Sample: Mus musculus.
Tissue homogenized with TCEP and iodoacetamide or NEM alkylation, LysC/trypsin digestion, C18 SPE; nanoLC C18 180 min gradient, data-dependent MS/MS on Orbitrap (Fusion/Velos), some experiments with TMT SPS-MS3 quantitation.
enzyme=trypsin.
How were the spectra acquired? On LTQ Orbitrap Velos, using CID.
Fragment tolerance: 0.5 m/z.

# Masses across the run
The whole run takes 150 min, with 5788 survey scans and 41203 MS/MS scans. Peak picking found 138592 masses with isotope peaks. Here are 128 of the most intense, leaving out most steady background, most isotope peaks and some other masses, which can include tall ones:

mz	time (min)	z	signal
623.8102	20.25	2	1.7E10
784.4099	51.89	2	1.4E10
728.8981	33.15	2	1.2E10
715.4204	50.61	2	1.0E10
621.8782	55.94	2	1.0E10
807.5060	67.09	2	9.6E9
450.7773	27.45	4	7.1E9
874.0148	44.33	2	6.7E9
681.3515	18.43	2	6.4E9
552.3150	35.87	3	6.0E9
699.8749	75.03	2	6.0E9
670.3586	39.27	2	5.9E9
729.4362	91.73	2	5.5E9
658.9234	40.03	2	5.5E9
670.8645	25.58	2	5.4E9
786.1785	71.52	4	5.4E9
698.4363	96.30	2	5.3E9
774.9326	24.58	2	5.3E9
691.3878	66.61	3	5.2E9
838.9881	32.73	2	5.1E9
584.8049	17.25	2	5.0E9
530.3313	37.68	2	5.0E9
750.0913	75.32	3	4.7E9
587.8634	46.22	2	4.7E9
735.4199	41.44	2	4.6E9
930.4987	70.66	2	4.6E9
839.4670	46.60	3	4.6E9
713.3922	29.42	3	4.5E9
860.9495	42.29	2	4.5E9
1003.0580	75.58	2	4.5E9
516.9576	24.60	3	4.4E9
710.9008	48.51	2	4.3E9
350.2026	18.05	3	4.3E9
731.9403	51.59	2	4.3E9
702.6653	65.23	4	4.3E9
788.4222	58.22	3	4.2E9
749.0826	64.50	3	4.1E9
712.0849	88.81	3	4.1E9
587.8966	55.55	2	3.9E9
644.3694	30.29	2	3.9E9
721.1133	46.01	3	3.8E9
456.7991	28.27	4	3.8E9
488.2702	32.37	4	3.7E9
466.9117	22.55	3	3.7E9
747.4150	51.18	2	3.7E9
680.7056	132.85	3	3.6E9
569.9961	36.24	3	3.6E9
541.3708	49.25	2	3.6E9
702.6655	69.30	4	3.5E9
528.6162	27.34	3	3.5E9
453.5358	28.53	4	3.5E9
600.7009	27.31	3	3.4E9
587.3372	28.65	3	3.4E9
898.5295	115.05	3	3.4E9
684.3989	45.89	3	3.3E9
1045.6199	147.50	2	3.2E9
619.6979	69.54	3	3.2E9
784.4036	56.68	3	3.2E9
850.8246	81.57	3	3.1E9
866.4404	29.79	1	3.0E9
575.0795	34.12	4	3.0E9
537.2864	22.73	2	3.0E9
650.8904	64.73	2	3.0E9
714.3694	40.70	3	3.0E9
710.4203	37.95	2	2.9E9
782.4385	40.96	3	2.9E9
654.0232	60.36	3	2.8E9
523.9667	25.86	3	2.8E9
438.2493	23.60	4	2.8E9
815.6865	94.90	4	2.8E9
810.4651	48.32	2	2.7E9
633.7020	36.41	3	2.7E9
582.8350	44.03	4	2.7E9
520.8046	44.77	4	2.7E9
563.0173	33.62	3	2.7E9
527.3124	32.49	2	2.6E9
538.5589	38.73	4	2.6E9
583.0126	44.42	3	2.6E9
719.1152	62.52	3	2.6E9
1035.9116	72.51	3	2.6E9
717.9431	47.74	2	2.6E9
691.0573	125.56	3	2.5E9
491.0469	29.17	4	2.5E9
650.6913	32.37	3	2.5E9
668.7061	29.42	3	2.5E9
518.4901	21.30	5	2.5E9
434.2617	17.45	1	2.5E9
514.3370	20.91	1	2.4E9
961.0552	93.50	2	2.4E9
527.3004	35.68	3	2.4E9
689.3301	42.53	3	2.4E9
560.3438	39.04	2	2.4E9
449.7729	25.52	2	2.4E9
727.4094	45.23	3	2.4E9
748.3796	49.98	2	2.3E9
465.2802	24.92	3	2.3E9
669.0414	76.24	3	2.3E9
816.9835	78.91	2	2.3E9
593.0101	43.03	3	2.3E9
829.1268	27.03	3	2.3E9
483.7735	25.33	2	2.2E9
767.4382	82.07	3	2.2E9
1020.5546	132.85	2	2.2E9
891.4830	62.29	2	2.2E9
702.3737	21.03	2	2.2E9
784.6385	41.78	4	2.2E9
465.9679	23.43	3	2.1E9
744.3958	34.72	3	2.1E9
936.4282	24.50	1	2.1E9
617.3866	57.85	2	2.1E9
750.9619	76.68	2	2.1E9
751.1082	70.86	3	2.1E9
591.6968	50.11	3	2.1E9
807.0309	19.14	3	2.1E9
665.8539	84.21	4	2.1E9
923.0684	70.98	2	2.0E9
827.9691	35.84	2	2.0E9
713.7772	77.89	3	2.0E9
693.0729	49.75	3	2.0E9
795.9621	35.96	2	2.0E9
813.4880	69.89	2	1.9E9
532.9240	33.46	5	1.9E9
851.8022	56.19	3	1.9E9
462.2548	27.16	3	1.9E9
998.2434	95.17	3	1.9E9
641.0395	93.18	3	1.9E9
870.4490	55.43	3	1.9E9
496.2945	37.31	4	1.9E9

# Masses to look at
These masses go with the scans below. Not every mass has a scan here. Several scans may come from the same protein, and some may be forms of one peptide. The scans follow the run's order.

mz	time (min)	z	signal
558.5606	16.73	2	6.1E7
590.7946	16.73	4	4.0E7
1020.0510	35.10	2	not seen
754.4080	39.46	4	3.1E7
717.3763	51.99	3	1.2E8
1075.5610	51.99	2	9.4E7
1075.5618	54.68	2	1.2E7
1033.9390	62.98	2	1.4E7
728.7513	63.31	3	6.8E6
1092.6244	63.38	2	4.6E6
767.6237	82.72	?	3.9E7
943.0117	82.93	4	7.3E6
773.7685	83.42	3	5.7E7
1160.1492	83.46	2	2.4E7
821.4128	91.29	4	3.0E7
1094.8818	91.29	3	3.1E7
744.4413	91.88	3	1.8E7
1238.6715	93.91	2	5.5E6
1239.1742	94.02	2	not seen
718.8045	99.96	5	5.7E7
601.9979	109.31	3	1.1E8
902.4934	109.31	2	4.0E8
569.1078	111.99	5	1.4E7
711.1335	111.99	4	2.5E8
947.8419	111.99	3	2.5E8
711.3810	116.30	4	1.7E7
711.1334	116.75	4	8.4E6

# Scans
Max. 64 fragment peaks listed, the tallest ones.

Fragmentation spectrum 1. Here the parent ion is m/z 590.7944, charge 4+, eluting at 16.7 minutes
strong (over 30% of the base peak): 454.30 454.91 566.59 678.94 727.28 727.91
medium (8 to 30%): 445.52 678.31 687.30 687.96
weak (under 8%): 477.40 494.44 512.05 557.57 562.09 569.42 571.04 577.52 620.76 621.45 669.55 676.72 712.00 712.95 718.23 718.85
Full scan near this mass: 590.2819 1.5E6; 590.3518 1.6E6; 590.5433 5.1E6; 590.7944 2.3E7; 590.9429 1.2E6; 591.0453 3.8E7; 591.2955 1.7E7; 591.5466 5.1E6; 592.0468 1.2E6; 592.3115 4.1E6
Sequence: none found

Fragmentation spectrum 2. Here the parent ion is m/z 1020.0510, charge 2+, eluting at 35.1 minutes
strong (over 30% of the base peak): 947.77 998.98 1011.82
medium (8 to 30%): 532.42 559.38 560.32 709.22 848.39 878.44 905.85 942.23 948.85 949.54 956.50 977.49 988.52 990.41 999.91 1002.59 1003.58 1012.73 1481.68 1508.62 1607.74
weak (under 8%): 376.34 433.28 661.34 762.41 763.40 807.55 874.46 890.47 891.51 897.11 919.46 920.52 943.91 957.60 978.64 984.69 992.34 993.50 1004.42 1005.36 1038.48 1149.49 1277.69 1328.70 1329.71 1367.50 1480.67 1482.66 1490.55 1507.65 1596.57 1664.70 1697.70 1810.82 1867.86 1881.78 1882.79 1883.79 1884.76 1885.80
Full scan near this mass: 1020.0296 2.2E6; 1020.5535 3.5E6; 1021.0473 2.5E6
Sequence: (+229.16)-LTDNSNQFQTEVGK(+229.16) (very high, 99%)
Source protein: Integrin beta-2 (Itgb2, P11835)
Labelled peaks: 376.34 y1; 433.28 y2; 532.42 y3; 559.38 b3; 661.34 y4; 762.41 y5; 874.46 b6; 890.47 y6; 984.69 b7-H2O; 1002.59 b7; 1149.49 b8; 1277.69 b9; 1480.67 y11; 1507.65 b11

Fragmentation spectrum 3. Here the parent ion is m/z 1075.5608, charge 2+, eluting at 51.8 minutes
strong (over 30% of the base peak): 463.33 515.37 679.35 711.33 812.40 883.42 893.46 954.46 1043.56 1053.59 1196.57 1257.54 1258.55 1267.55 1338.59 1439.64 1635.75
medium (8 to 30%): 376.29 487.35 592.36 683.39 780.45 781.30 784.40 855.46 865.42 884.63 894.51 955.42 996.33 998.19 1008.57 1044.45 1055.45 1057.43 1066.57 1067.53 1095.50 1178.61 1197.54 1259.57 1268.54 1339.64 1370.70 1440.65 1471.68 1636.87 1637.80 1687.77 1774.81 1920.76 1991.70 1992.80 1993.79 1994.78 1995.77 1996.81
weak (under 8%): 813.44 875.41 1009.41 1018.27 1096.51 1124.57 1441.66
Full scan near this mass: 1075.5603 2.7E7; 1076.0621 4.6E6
Sequence: (+229.16)-GC(+125.05)PVTAATSDLTSESK(+229.16) (very high, 99%)
Source protein: Holocytochrome c-type synthase (Hccs, P53702)
Labelled peaks: 376.29 y1; 463.33 y2; 487.35 a2; 515.37 b2; 592.36 y3; 679.35 y4; 683.39 a4; 711.33 b4; 780.45 y5; 781.30 y5 isotope; 784.40 a5; 812.40 b5; 813.44 b5 isotope; 855.46 a6; 865.42 b6-H2O; 875.41 y6-H2O; 883.42 b6; 893.46 y6; 894.51 y6 isotope; 954.46 b7; 955.42 b7 isotope; 1008.57 y7; 1009.41 y7 isotope; 1055.45 b8; 1066.57 precursor-H2O²⁺; 1095.50 y8; 1096.51 y8 isotope; 1124.57 b9-H2O; 1178.61 y9-H2O; 1196.57 y9; 1197.54 y9 isotope; 1257.54 b10; 1258.55 b10 isotope; 1267.55 y10; 1268.54 y10 isotope; 1338.59 y11; 1339.64 y11 isotope; 1370.70 b11; 1439.64 y12; 1440.65 y12 isotope; 1471.68 b12; 1635.75 y14; 1636.87 y14 isotope; 1687.77 b14; 1774.81 b15

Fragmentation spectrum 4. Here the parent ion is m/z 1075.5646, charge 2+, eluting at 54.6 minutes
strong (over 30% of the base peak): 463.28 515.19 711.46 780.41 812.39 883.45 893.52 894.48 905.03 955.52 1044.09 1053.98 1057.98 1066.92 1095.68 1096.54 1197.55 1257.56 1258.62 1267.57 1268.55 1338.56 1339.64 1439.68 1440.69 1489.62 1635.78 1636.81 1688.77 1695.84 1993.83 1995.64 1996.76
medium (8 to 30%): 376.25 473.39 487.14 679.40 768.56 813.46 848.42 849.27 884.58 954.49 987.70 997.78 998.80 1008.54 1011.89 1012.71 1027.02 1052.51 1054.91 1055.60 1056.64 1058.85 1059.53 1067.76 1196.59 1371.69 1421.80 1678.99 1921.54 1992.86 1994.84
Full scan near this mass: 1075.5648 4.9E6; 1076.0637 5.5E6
The same precursor as scan 3, but 3 min later. The peaks in common include scan 3's y6, y7, y8, y9, y10, y11, y12 and y14.
Sequence: (+229.16)-GC(+125.05)PVTAATSDLTSESK(+229.16) (very high, 99%)
Source protein: Holocytochrome c-type synthase (Hccs, P53702)
Labelled peaks: 376.25 y1; 463.28 y2; 487.14 a2; 515.19 b2; 679.40 y4; 711.46 b4; 780.41 y5; 812.39 b5; 813.46 b5 isotope; 883.45 b6; 884.58 b6 isotope; 893.52 y6; 954.49 b7; 1008.54 y7; 1055.60 b8; 1095.68 y8; 1196.59 y9; 1257.56 b10; 1267.57 y10; 1338.56 y11; 1339.64 y11 isotope; 1421.80 y12-H2O; 1439.68 y12; 1635.78 y14

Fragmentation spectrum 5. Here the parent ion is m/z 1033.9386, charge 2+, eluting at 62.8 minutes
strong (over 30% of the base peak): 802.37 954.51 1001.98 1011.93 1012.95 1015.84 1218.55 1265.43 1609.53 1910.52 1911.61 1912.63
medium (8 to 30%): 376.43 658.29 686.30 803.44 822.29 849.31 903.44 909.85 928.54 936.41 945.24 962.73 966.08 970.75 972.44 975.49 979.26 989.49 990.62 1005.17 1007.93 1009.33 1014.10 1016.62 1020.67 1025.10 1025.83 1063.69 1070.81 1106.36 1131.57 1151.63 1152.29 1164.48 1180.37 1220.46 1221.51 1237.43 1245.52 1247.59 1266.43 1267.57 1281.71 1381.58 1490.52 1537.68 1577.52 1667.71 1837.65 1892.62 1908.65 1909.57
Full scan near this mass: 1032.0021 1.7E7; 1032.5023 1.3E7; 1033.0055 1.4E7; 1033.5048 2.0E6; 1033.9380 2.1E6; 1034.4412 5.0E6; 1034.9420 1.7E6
Sequence: (+229.16)-C(+125.05)C(+125.05)YSC(+125.05)TPQSWER (very high, 99%)
Source protein: Glycerol-3-phosphate acyltransferase 1, mitochondrial (Gpam, Q61586)
Labelled peaks: 658.29 a2; 686.30 b2; 802.37 y6; 803.44 y6 isotope; 849.31 b3; 903.44 y7; 936.41 b4; 1025.10 precursor-H2O²⁺; 1131.57 y8; 1164.48 b5; 1218.55 y9; 1237.43 a6; 1265.43 b6; 1266.43 b6 isotope; 1381.58 y10; 1490.52 b8; 1577.52 b9; 1609.53 y11; 1892.62 b11

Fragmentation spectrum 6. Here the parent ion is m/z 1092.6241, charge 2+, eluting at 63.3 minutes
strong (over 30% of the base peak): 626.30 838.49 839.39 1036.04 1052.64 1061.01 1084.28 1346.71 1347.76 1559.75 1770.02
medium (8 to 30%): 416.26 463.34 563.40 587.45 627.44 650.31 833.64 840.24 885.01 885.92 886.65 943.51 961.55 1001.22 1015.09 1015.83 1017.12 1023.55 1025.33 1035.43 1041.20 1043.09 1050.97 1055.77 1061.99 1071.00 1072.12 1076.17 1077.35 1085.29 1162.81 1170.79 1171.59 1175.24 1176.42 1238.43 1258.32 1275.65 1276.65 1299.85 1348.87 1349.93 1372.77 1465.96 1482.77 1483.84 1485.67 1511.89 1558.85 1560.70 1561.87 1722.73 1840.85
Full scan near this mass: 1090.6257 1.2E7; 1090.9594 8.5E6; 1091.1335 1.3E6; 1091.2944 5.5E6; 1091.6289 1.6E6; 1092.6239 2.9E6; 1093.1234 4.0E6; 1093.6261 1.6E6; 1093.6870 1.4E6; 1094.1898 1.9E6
Sequence: (+229.16)-DAPLPDGQSLQGTLVSK(+229.16) (high, 90%)
Source protein: Mediator of RNA polymerase II transcription subunit 1 (Med1, Q925J9)
Labelled peaks: 416.26 b2; 463.34 y2; 626.30 b4; 627.44 b4 isotope; 833.64 y6; 838.49 b6; 885.01 y15²⁺; 943.51 y7-H2O; 961.55 y7; 1023.55 b8; 1346.71 y11; 1558.85 y13

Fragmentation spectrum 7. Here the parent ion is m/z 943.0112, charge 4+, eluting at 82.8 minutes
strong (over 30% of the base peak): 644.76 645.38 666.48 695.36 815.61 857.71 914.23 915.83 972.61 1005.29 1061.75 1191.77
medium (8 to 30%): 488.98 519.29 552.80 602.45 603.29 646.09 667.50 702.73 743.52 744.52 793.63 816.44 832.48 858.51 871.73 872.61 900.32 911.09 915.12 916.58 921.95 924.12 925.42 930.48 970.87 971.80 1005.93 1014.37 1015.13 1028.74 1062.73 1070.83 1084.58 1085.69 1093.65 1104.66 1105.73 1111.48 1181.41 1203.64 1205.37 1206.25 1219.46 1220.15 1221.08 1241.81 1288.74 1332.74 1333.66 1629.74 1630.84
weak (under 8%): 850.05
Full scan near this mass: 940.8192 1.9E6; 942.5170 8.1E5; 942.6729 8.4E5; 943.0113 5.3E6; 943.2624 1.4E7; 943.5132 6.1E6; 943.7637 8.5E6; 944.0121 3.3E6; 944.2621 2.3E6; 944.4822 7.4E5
Sequence: (+229.16)-MK(+229.16)EEQVQGPVELLSIPEDAPEK(+229.16)DWASR (very high, 99%)
Source protein: ESF1 homolog (Esf1, Q3V1V3)
Labelled peaks: 488.98 b4²⁺; 519.29 y4; 552.80 b5²⁺; 602.45 b6²⁺; 644.76 y9²⁺; 666.48 b7²⁺; 695.36 b8²⁺; 743.52 b9²⁺; 815.61 y12²⁺; 850.05 y21-H2O³⁺; 857.71 b11²⁺; 914.23 b12²⁺; 915.83 y14²⁺; 970.87 b13²⁺; 1005.29 b14-H2O²⁺; 1014.37 b14²⁺; 1028.74 y16²⁺; 1061.75 b15-H2O²⁺; 1070.83 b15²⁺; 1104.66 b5; 1203.64 b6; 1288.74 y9; 1629.74 y12; 1630.84 y12 isotope

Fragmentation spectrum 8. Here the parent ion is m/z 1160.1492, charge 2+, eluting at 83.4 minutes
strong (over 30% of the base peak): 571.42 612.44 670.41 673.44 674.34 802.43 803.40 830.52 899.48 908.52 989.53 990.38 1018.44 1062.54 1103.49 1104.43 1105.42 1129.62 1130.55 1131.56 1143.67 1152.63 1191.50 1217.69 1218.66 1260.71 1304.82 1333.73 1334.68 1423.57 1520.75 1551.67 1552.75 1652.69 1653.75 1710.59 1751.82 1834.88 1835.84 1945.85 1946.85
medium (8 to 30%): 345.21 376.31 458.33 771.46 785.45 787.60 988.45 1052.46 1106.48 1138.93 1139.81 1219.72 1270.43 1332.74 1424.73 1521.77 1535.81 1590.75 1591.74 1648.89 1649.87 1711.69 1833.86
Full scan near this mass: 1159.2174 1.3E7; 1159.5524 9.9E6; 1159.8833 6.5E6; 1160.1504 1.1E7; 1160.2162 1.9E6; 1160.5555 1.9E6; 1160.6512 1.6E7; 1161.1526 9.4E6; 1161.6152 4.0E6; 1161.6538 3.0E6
Sequence: (+229.16)-SAVGELSDDSSNVVQLIK(+229.16) (high, 90%)
Source protein: Integrin beta-2 (Itgb2, P11835)
Labelled peaks: 376.31 y1; 673.44 b5; 988.45 b8; 1103.49 b9; 1129.62 y8; 1130.55 y8 isotope

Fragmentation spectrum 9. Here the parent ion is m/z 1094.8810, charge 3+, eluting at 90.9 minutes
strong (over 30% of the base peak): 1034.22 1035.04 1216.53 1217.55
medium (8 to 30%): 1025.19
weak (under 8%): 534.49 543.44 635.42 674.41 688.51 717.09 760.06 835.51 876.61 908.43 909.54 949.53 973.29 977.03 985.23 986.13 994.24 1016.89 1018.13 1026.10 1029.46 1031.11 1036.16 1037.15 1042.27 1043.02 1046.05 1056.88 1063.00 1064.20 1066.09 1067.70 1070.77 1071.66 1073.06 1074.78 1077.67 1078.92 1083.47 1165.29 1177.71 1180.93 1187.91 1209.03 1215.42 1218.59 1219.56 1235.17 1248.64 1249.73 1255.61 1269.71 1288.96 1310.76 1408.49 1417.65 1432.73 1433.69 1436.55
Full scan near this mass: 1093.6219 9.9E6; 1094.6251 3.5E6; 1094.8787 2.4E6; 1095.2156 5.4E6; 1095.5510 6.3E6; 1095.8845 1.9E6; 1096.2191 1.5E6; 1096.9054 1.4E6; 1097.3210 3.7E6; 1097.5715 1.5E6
Sequence: (+229.16)-ESLDPSNLMPPPNQTPSPDQPFTLSTSR (high, 90%)
Source protein: Holocytochrome c-type synthase (Hccs, P53702)
Labelled peaks: 674.41 b4; 717.09 y13²⁺; 908.43 y8; 1025.19 y19-H2O²⁺; 1034.22 y19²⁺; 1216.53 b9; 1217.55 b9 isotope; 1432.73 y13; 1433.69 y13 isotope

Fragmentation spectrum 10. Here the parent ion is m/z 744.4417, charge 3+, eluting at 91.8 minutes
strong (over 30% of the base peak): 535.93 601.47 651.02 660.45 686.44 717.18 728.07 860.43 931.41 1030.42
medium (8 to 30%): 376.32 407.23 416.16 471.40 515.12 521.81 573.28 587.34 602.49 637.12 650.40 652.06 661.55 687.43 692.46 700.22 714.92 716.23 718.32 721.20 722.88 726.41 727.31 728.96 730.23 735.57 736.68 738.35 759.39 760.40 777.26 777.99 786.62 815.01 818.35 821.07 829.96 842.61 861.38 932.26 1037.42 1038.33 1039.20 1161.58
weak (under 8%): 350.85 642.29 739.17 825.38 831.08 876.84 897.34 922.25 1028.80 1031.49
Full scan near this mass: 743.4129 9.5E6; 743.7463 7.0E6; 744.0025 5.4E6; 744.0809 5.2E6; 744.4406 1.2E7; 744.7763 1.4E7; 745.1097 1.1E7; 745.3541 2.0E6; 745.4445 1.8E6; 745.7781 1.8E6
Sequence: (+229.16)-K(+229.16)ILQEMVATVSPGMIR (very high, 99%)
Source protein: Glycerol-3-phosphate acyltransferase 1, mitochondrial (Gpam, Q61586)
Labelled peaks: 350.85 b2²⁺; 407.23 b3²⁺; 471.40 b4²⁺; 535.93 b5²⁺; 573.28 y5; 587.34 b1; 601.47 b6²⁺; 642.29 y6-H2O; 651.02 b7²⁺; 660.45 y6; 661.55 y6 isotope; 686.44 b8²⁺; 728.07 b9-H2O²⁺; 759.39 y7; 760.40 y7 isotope; 786.62 b10²⁺; 821.07 b11-H2O²⁺; 829.96 b11²⁺; 860.43 y8; 861.38 y8 isotope; 931.41 y9; 932.26 y9 isotope; 1030.42 y10; 1031.49 y10 isotope; 1161.58 y11

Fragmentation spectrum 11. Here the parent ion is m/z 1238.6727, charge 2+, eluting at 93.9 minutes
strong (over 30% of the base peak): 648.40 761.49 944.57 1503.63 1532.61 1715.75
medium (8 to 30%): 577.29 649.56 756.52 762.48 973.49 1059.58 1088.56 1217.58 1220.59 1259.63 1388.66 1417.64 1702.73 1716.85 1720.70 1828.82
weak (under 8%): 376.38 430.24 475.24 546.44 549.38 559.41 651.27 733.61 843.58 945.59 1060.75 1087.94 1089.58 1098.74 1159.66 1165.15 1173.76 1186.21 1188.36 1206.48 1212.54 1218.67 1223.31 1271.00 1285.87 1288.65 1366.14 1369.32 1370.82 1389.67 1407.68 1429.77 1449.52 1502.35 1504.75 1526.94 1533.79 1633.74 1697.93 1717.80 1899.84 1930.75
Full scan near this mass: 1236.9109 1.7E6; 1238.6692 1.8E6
Sequence: (+229.16)-VTFALPDDEAEDTSPLAVK(+229.16) (very high, 99%)
Source protein: U3 small nucleolar ribonucleoprotein protein MPP10 (Mphosph10, Q810V0)
Labelled peaks: 376.38 y1; 430.24 b2; 475.24 y2; 546.44 y3; 549.38 a3; 559.41 b3-H2O; 577.29 b3; 648.40 b4; 649.56 b4 isotope; 756.52 y5; 761.49 b5; 762.48 b5 isotope; 843.58 y6; 944.57 y7; 973.49 b7; 1059.58 y8; 1060.75 y8 isotope; 1088.56 b8; 1089.58 b8 isotope; 1217.58 b9; 1218.67 b9 isotope; 1259.63 y10; 1288.65 b10; 1370.82 y11-H2O; 1388.66 y11; 1417.64 b11; 1503.63 y12; 1532.61 b12; 1533.79 b12 isotope; 1633.74 b13; 1697.93 y14-H2O; 1702.73 b14-H2O; 1715.75 y14; 1716.85 y14 isotope; 1720.70 b14; 1828.82 y15; 1899.84 y16; 1930.75 b16

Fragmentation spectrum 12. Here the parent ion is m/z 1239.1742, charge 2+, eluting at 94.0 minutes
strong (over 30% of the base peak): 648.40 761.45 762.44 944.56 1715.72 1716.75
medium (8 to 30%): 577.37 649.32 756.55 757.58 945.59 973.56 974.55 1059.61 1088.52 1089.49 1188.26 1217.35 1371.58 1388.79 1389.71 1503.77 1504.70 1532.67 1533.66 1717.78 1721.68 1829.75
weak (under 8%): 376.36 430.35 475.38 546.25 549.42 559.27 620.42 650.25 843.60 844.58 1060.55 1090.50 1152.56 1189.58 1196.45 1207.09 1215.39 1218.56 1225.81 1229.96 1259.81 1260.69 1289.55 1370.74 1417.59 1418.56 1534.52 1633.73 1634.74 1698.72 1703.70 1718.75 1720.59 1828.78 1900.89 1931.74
Sequence: (+229.16)-VTFALPDDEAEDTSPLAVK(+229.16) picked at isotope +1 (very high, 99%)
Source protein: U3 small nucleolar ribonucleoprotein protein MPP10 (Mphosph10, Q810V0)
Labelled peaks: 376.36 y1; 430.35 b2; 475.38 y2; 546.25 y3; 549.42 a3; 559.27 b3-H2O; 577.37 b3; 620.42 a4; 648.40 b4; 649.32 b4 isotope; 756.55 y5; 757.58 y5 isotope; 761.45 b5; 843.60 y6; 944.56 y7; 973.56 b7; 974.55 b7 isotope; 1059.61 y8; 1088.52 b8; 1189.58 a9; 1259.81 y10; 1370.74 y11-H2O; 1388.79 y11; 1389.71 a11; 1417.59 b11; 1503.77 y12; 1504.70 a12; 1532.67 b12; 1633.73 b13; 1634.74 b13 isotope; 1698.72 y14-NH3; 1715.72 y14; 1828.78 y15

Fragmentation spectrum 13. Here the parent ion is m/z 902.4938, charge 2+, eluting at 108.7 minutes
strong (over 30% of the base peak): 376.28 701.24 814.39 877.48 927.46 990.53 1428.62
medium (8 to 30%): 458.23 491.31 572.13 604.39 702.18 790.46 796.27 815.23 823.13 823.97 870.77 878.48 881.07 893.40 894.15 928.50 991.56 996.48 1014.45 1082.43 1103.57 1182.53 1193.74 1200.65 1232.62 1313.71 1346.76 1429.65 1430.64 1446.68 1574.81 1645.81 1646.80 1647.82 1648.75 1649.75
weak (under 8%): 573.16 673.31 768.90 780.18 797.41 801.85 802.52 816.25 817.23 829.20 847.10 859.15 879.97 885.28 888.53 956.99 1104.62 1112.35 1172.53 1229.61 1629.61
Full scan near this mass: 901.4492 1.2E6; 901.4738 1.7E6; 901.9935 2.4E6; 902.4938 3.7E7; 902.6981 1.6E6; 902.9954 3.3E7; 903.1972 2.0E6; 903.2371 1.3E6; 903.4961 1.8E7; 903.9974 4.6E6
Sequence: (+229.16)-C(+125.05)NEIISWLDK(+229.16) (very high, 99%)
Source protein: Heat shock cognate 71 kDa protein (Hspa8, P63017)
Labelled peaks: 376.28 y1; 458.23 b1; 491.31 y2; 572.13 b2; 604.39 y3; 673.31 a3; 701.24 b3; 702.18 b3 isotope; 790.46 y4; 796.27 b4-H2O; 814.39 b4; 815.23 b4 isotope; 877.48 y5; 878.48 y5 isotope; 893.40 precursor-H2O²⁺; 927.46 b5; 928.50 b5 isotope; 990.53 y6; 991.56 y6 isotope; 996.48 b6-H2O; 1014.45 b6; 1103.57 y7; 1104.62 y7 isotope; 1172.53 a7; 1182.53 b7-H2O; 1200.65 b7; 1232.62 y8; 1313.71 b8; 1346.76 y9; 1428.62 b9; 1429.65 b9 isotope

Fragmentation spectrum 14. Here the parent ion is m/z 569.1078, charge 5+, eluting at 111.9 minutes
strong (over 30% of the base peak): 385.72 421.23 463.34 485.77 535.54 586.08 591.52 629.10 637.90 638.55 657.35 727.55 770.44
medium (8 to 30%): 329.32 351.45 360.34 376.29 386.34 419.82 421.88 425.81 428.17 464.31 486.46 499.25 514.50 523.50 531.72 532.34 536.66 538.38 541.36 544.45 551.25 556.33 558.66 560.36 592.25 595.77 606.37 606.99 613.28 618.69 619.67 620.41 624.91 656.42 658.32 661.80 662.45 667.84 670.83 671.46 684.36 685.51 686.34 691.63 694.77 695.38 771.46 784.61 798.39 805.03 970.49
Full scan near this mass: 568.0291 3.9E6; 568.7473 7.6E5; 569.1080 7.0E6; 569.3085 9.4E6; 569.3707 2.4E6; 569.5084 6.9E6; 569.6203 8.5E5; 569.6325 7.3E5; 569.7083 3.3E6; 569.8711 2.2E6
Sequence: (+229.16)-VQEAIAEVAAELNPDGSAQQQSK(+229.16) (very high, 99%)
Source protein: Glycerol-3-phosphate acyltransferase 1, mitochondrial (Gpam, Q61586)
Labelled peaks: 360.34 y4²⁺; 376.29 y1; 463.34 y2; 464.31 y2 isotope; 591.52 y3; 637.90 y10²⁺; 657.35 b4; 658.32 b4 isotope; 670.83 b11²⁺; 694.77 y11²⁺; 727.55 b12²⁺; 770.44 b5; 771.46 b5 isotope; 784.61 b13²⁺; 970.49 b7

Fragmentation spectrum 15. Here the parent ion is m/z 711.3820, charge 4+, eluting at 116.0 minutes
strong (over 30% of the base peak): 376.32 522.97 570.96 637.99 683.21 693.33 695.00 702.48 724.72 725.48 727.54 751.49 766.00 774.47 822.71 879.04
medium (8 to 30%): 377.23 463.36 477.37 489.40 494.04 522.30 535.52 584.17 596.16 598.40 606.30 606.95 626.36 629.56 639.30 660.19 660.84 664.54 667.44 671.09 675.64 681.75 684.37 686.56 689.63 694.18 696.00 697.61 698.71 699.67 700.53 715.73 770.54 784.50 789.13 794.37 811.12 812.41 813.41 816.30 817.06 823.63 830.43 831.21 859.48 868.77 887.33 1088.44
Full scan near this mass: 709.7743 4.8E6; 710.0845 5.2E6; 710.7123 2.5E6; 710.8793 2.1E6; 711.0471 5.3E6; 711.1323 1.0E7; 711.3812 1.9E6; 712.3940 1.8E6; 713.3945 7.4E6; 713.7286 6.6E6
Sequence: (+229.16)-VQEAIAEVAAELNPDGSAQQQSK(+229.16) picked at isotope +1 (moderate, 65%) or (+229.16)-VQEAIAEVAAELNPDGSAQQ(+0.98)QSK(+229.16) (very low, 5%) or (+229.16)-VQEAIAEVAAELNPDGSAQQQ(+0.98)SK(+229.16) (very low, 5%)
Source protein: Glycerol-3-phosphate acyltransferase 1, mitochondrial (Gpam, Q61586), if the peptide is right
Labelled peaks for the leading candidate: 376.32 y1; 377.23 y1 isotope; 463.36 y2; 637.99 y10²⁺; 639.30 b4-H2O; 671.09 b11²⁺; 695.00 y11²⁺; 727.54 b12²⁺; 751.49 y12²⁺; 770.54 b5; 784.50 b13²⁺; 816.30 y13²⁺; 830.43 y5-NH3; 887.33 y15²⁺

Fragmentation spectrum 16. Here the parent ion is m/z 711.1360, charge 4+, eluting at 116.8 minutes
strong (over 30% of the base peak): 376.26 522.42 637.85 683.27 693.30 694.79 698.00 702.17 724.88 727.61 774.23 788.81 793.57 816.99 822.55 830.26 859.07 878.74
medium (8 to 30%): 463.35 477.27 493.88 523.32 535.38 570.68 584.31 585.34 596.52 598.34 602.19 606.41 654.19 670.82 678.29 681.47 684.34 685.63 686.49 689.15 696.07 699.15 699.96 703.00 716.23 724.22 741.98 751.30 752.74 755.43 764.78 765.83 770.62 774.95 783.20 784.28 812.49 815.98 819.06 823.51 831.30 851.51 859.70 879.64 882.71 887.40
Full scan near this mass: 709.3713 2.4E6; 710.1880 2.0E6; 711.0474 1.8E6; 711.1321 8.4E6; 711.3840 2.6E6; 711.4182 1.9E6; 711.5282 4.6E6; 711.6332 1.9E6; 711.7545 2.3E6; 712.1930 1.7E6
The same neutral mass as scan 14, at another charge, but 5 min later. Recurring here: that scan's b12²⁺, y1, y2 and y11²⁺.
Sequence: (+229.16)-VQEAIAEVAAELNPDGSAQQQSK(+229.16) (high, 90%)
Source protein: Glycerol-3-phosphate acyltransferase 1, mitochondrial (Gpam, Q61586)
Labelled peaks: 376.26 y1; 463.35 y2; 694.79 y11²⁺; 727.61 b12²⁺; 815.98 y13²⁺; 851.51 y14²⁺

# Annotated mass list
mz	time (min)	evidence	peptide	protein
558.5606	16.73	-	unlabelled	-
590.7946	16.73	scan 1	unlabelled	-
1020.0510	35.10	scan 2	(+229.16)-LTDNSNQFQTEVGK(+229.16)	Itgb2
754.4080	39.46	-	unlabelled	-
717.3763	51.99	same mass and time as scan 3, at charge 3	(+229.16)-GC(+125.05)PVTAATSDLTSESK(+229.16)	Hccs
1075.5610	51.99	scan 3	(+229.16)-GC(+125.05)PVTAATSDLTSESK(+229.16)	Hccs
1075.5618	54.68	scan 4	(+229.16)-GC(+125.05)PVTAATSDLTSESK(+229.16)	Hccs
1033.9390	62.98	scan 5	(+229.16)-C(+125.05)C(+125.05)YSC(+125.05)TPQSWER	Gpam
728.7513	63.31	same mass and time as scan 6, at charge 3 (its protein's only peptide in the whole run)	(+229.16)-DAPLPDGQSLQGTLVSK(+229.16)	Med1 (rests on one peptide)
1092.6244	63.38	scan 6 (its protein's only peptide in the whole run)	(+229.16)-DAPLPDGQSLQGTLVSK(+229.16)	Med1 (rests on one peptide)
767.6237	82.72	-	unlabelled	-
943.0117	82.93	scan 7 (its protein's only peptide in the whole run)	(+229.16)-MK(+229.16)EEQVQGPVELLSIPEDAPEK(+229.16)DWASR	Esf1 (rests on one peptide)
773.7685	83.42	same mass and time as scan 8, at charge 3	(+229.16)-SAVGELSDDSSNVVQLIK(+229.16)	Itgb2
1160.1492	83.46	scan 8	(+229.16)-SAVGELSDDSSNVVQLIK(+229.16)	Itgb2
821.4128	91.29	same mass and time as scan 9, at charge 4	(+229.16)-ESLDPSNLMPPPNQTPSPDQPFTLSTSR	Hccs
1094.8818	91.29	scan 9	(+229.16)-ESLDPSNLMPPPNQTPSPDQPFTLSTSR	Hccs
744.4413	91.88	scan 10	(+229.16)-K(+229.16)ILQEMVATVSPGMIR	Gpam
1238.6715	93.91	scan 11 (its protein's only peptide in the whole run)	(+229.16)-VTFALPDDEAEDTSPLAVK(+229.16)	Mphosph10 (rests on one peptide)
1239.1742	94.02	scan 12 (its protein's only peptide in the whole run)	(+229.16)-VTFALPDDEAEDTSPLAVK(+229.16) picked at isotope +1	Mphosph10 (rests on one peptide)
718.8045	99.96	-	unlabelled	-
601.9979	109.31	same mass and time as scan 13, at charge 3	(+229.16)-C(+125.05)NEIISWLDK(+229.16)	Hspa8
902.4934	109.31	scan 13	(+229.16)-C(+125.05)NEIISWLDK(+229.16)	Hspa8
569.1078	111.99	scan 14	(+229.16)-VQEAIAEVAAELNPDGSAQQQSK(+229.16)	Gpam
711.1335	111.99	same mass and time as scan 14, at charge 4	(+229.16)-VQEAIAEVAAELNPDGSAQQQSK(+229.16)	Gpam
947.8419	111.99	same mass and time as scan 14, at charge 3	(+229.16)-VQEAIAEVAAELNPDGSAQQQSK(+229.16)	Gpam
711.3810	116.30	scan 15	(+229.16)-VQEAIAEVAAELNPDGSAQQQSK(+229.16) picked at isotope +1 (uncertain)	Gpam, if the peptide is right
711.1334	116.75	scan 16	(+229.16)-VQEAIAEVAAELNPDGSAQQQSK(+229.16)	Gpam

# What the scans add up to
- Scans 2 and 8: 2 peptides of Integrin beta-2 (Itgb2, P11835). These scans cover residues 211-224 and 341-358 of its 771 residues.
- Scans 3, 4 and 9: 2 peptides of Holocytochrome c-type synthase (Hccs, P53702). These scans cover residues 38-53 and 81-108 of its 272 residues.
- Scans 5, 10, 14 and 16: 3 peptides of Glycerol-3-phosphate acyltransferase 1, mitochondrial (Gpam, Q61586). These scans cover residues 66-77, 139-161 and 172-187 of its 827 residues. Scan 15 may belong here too.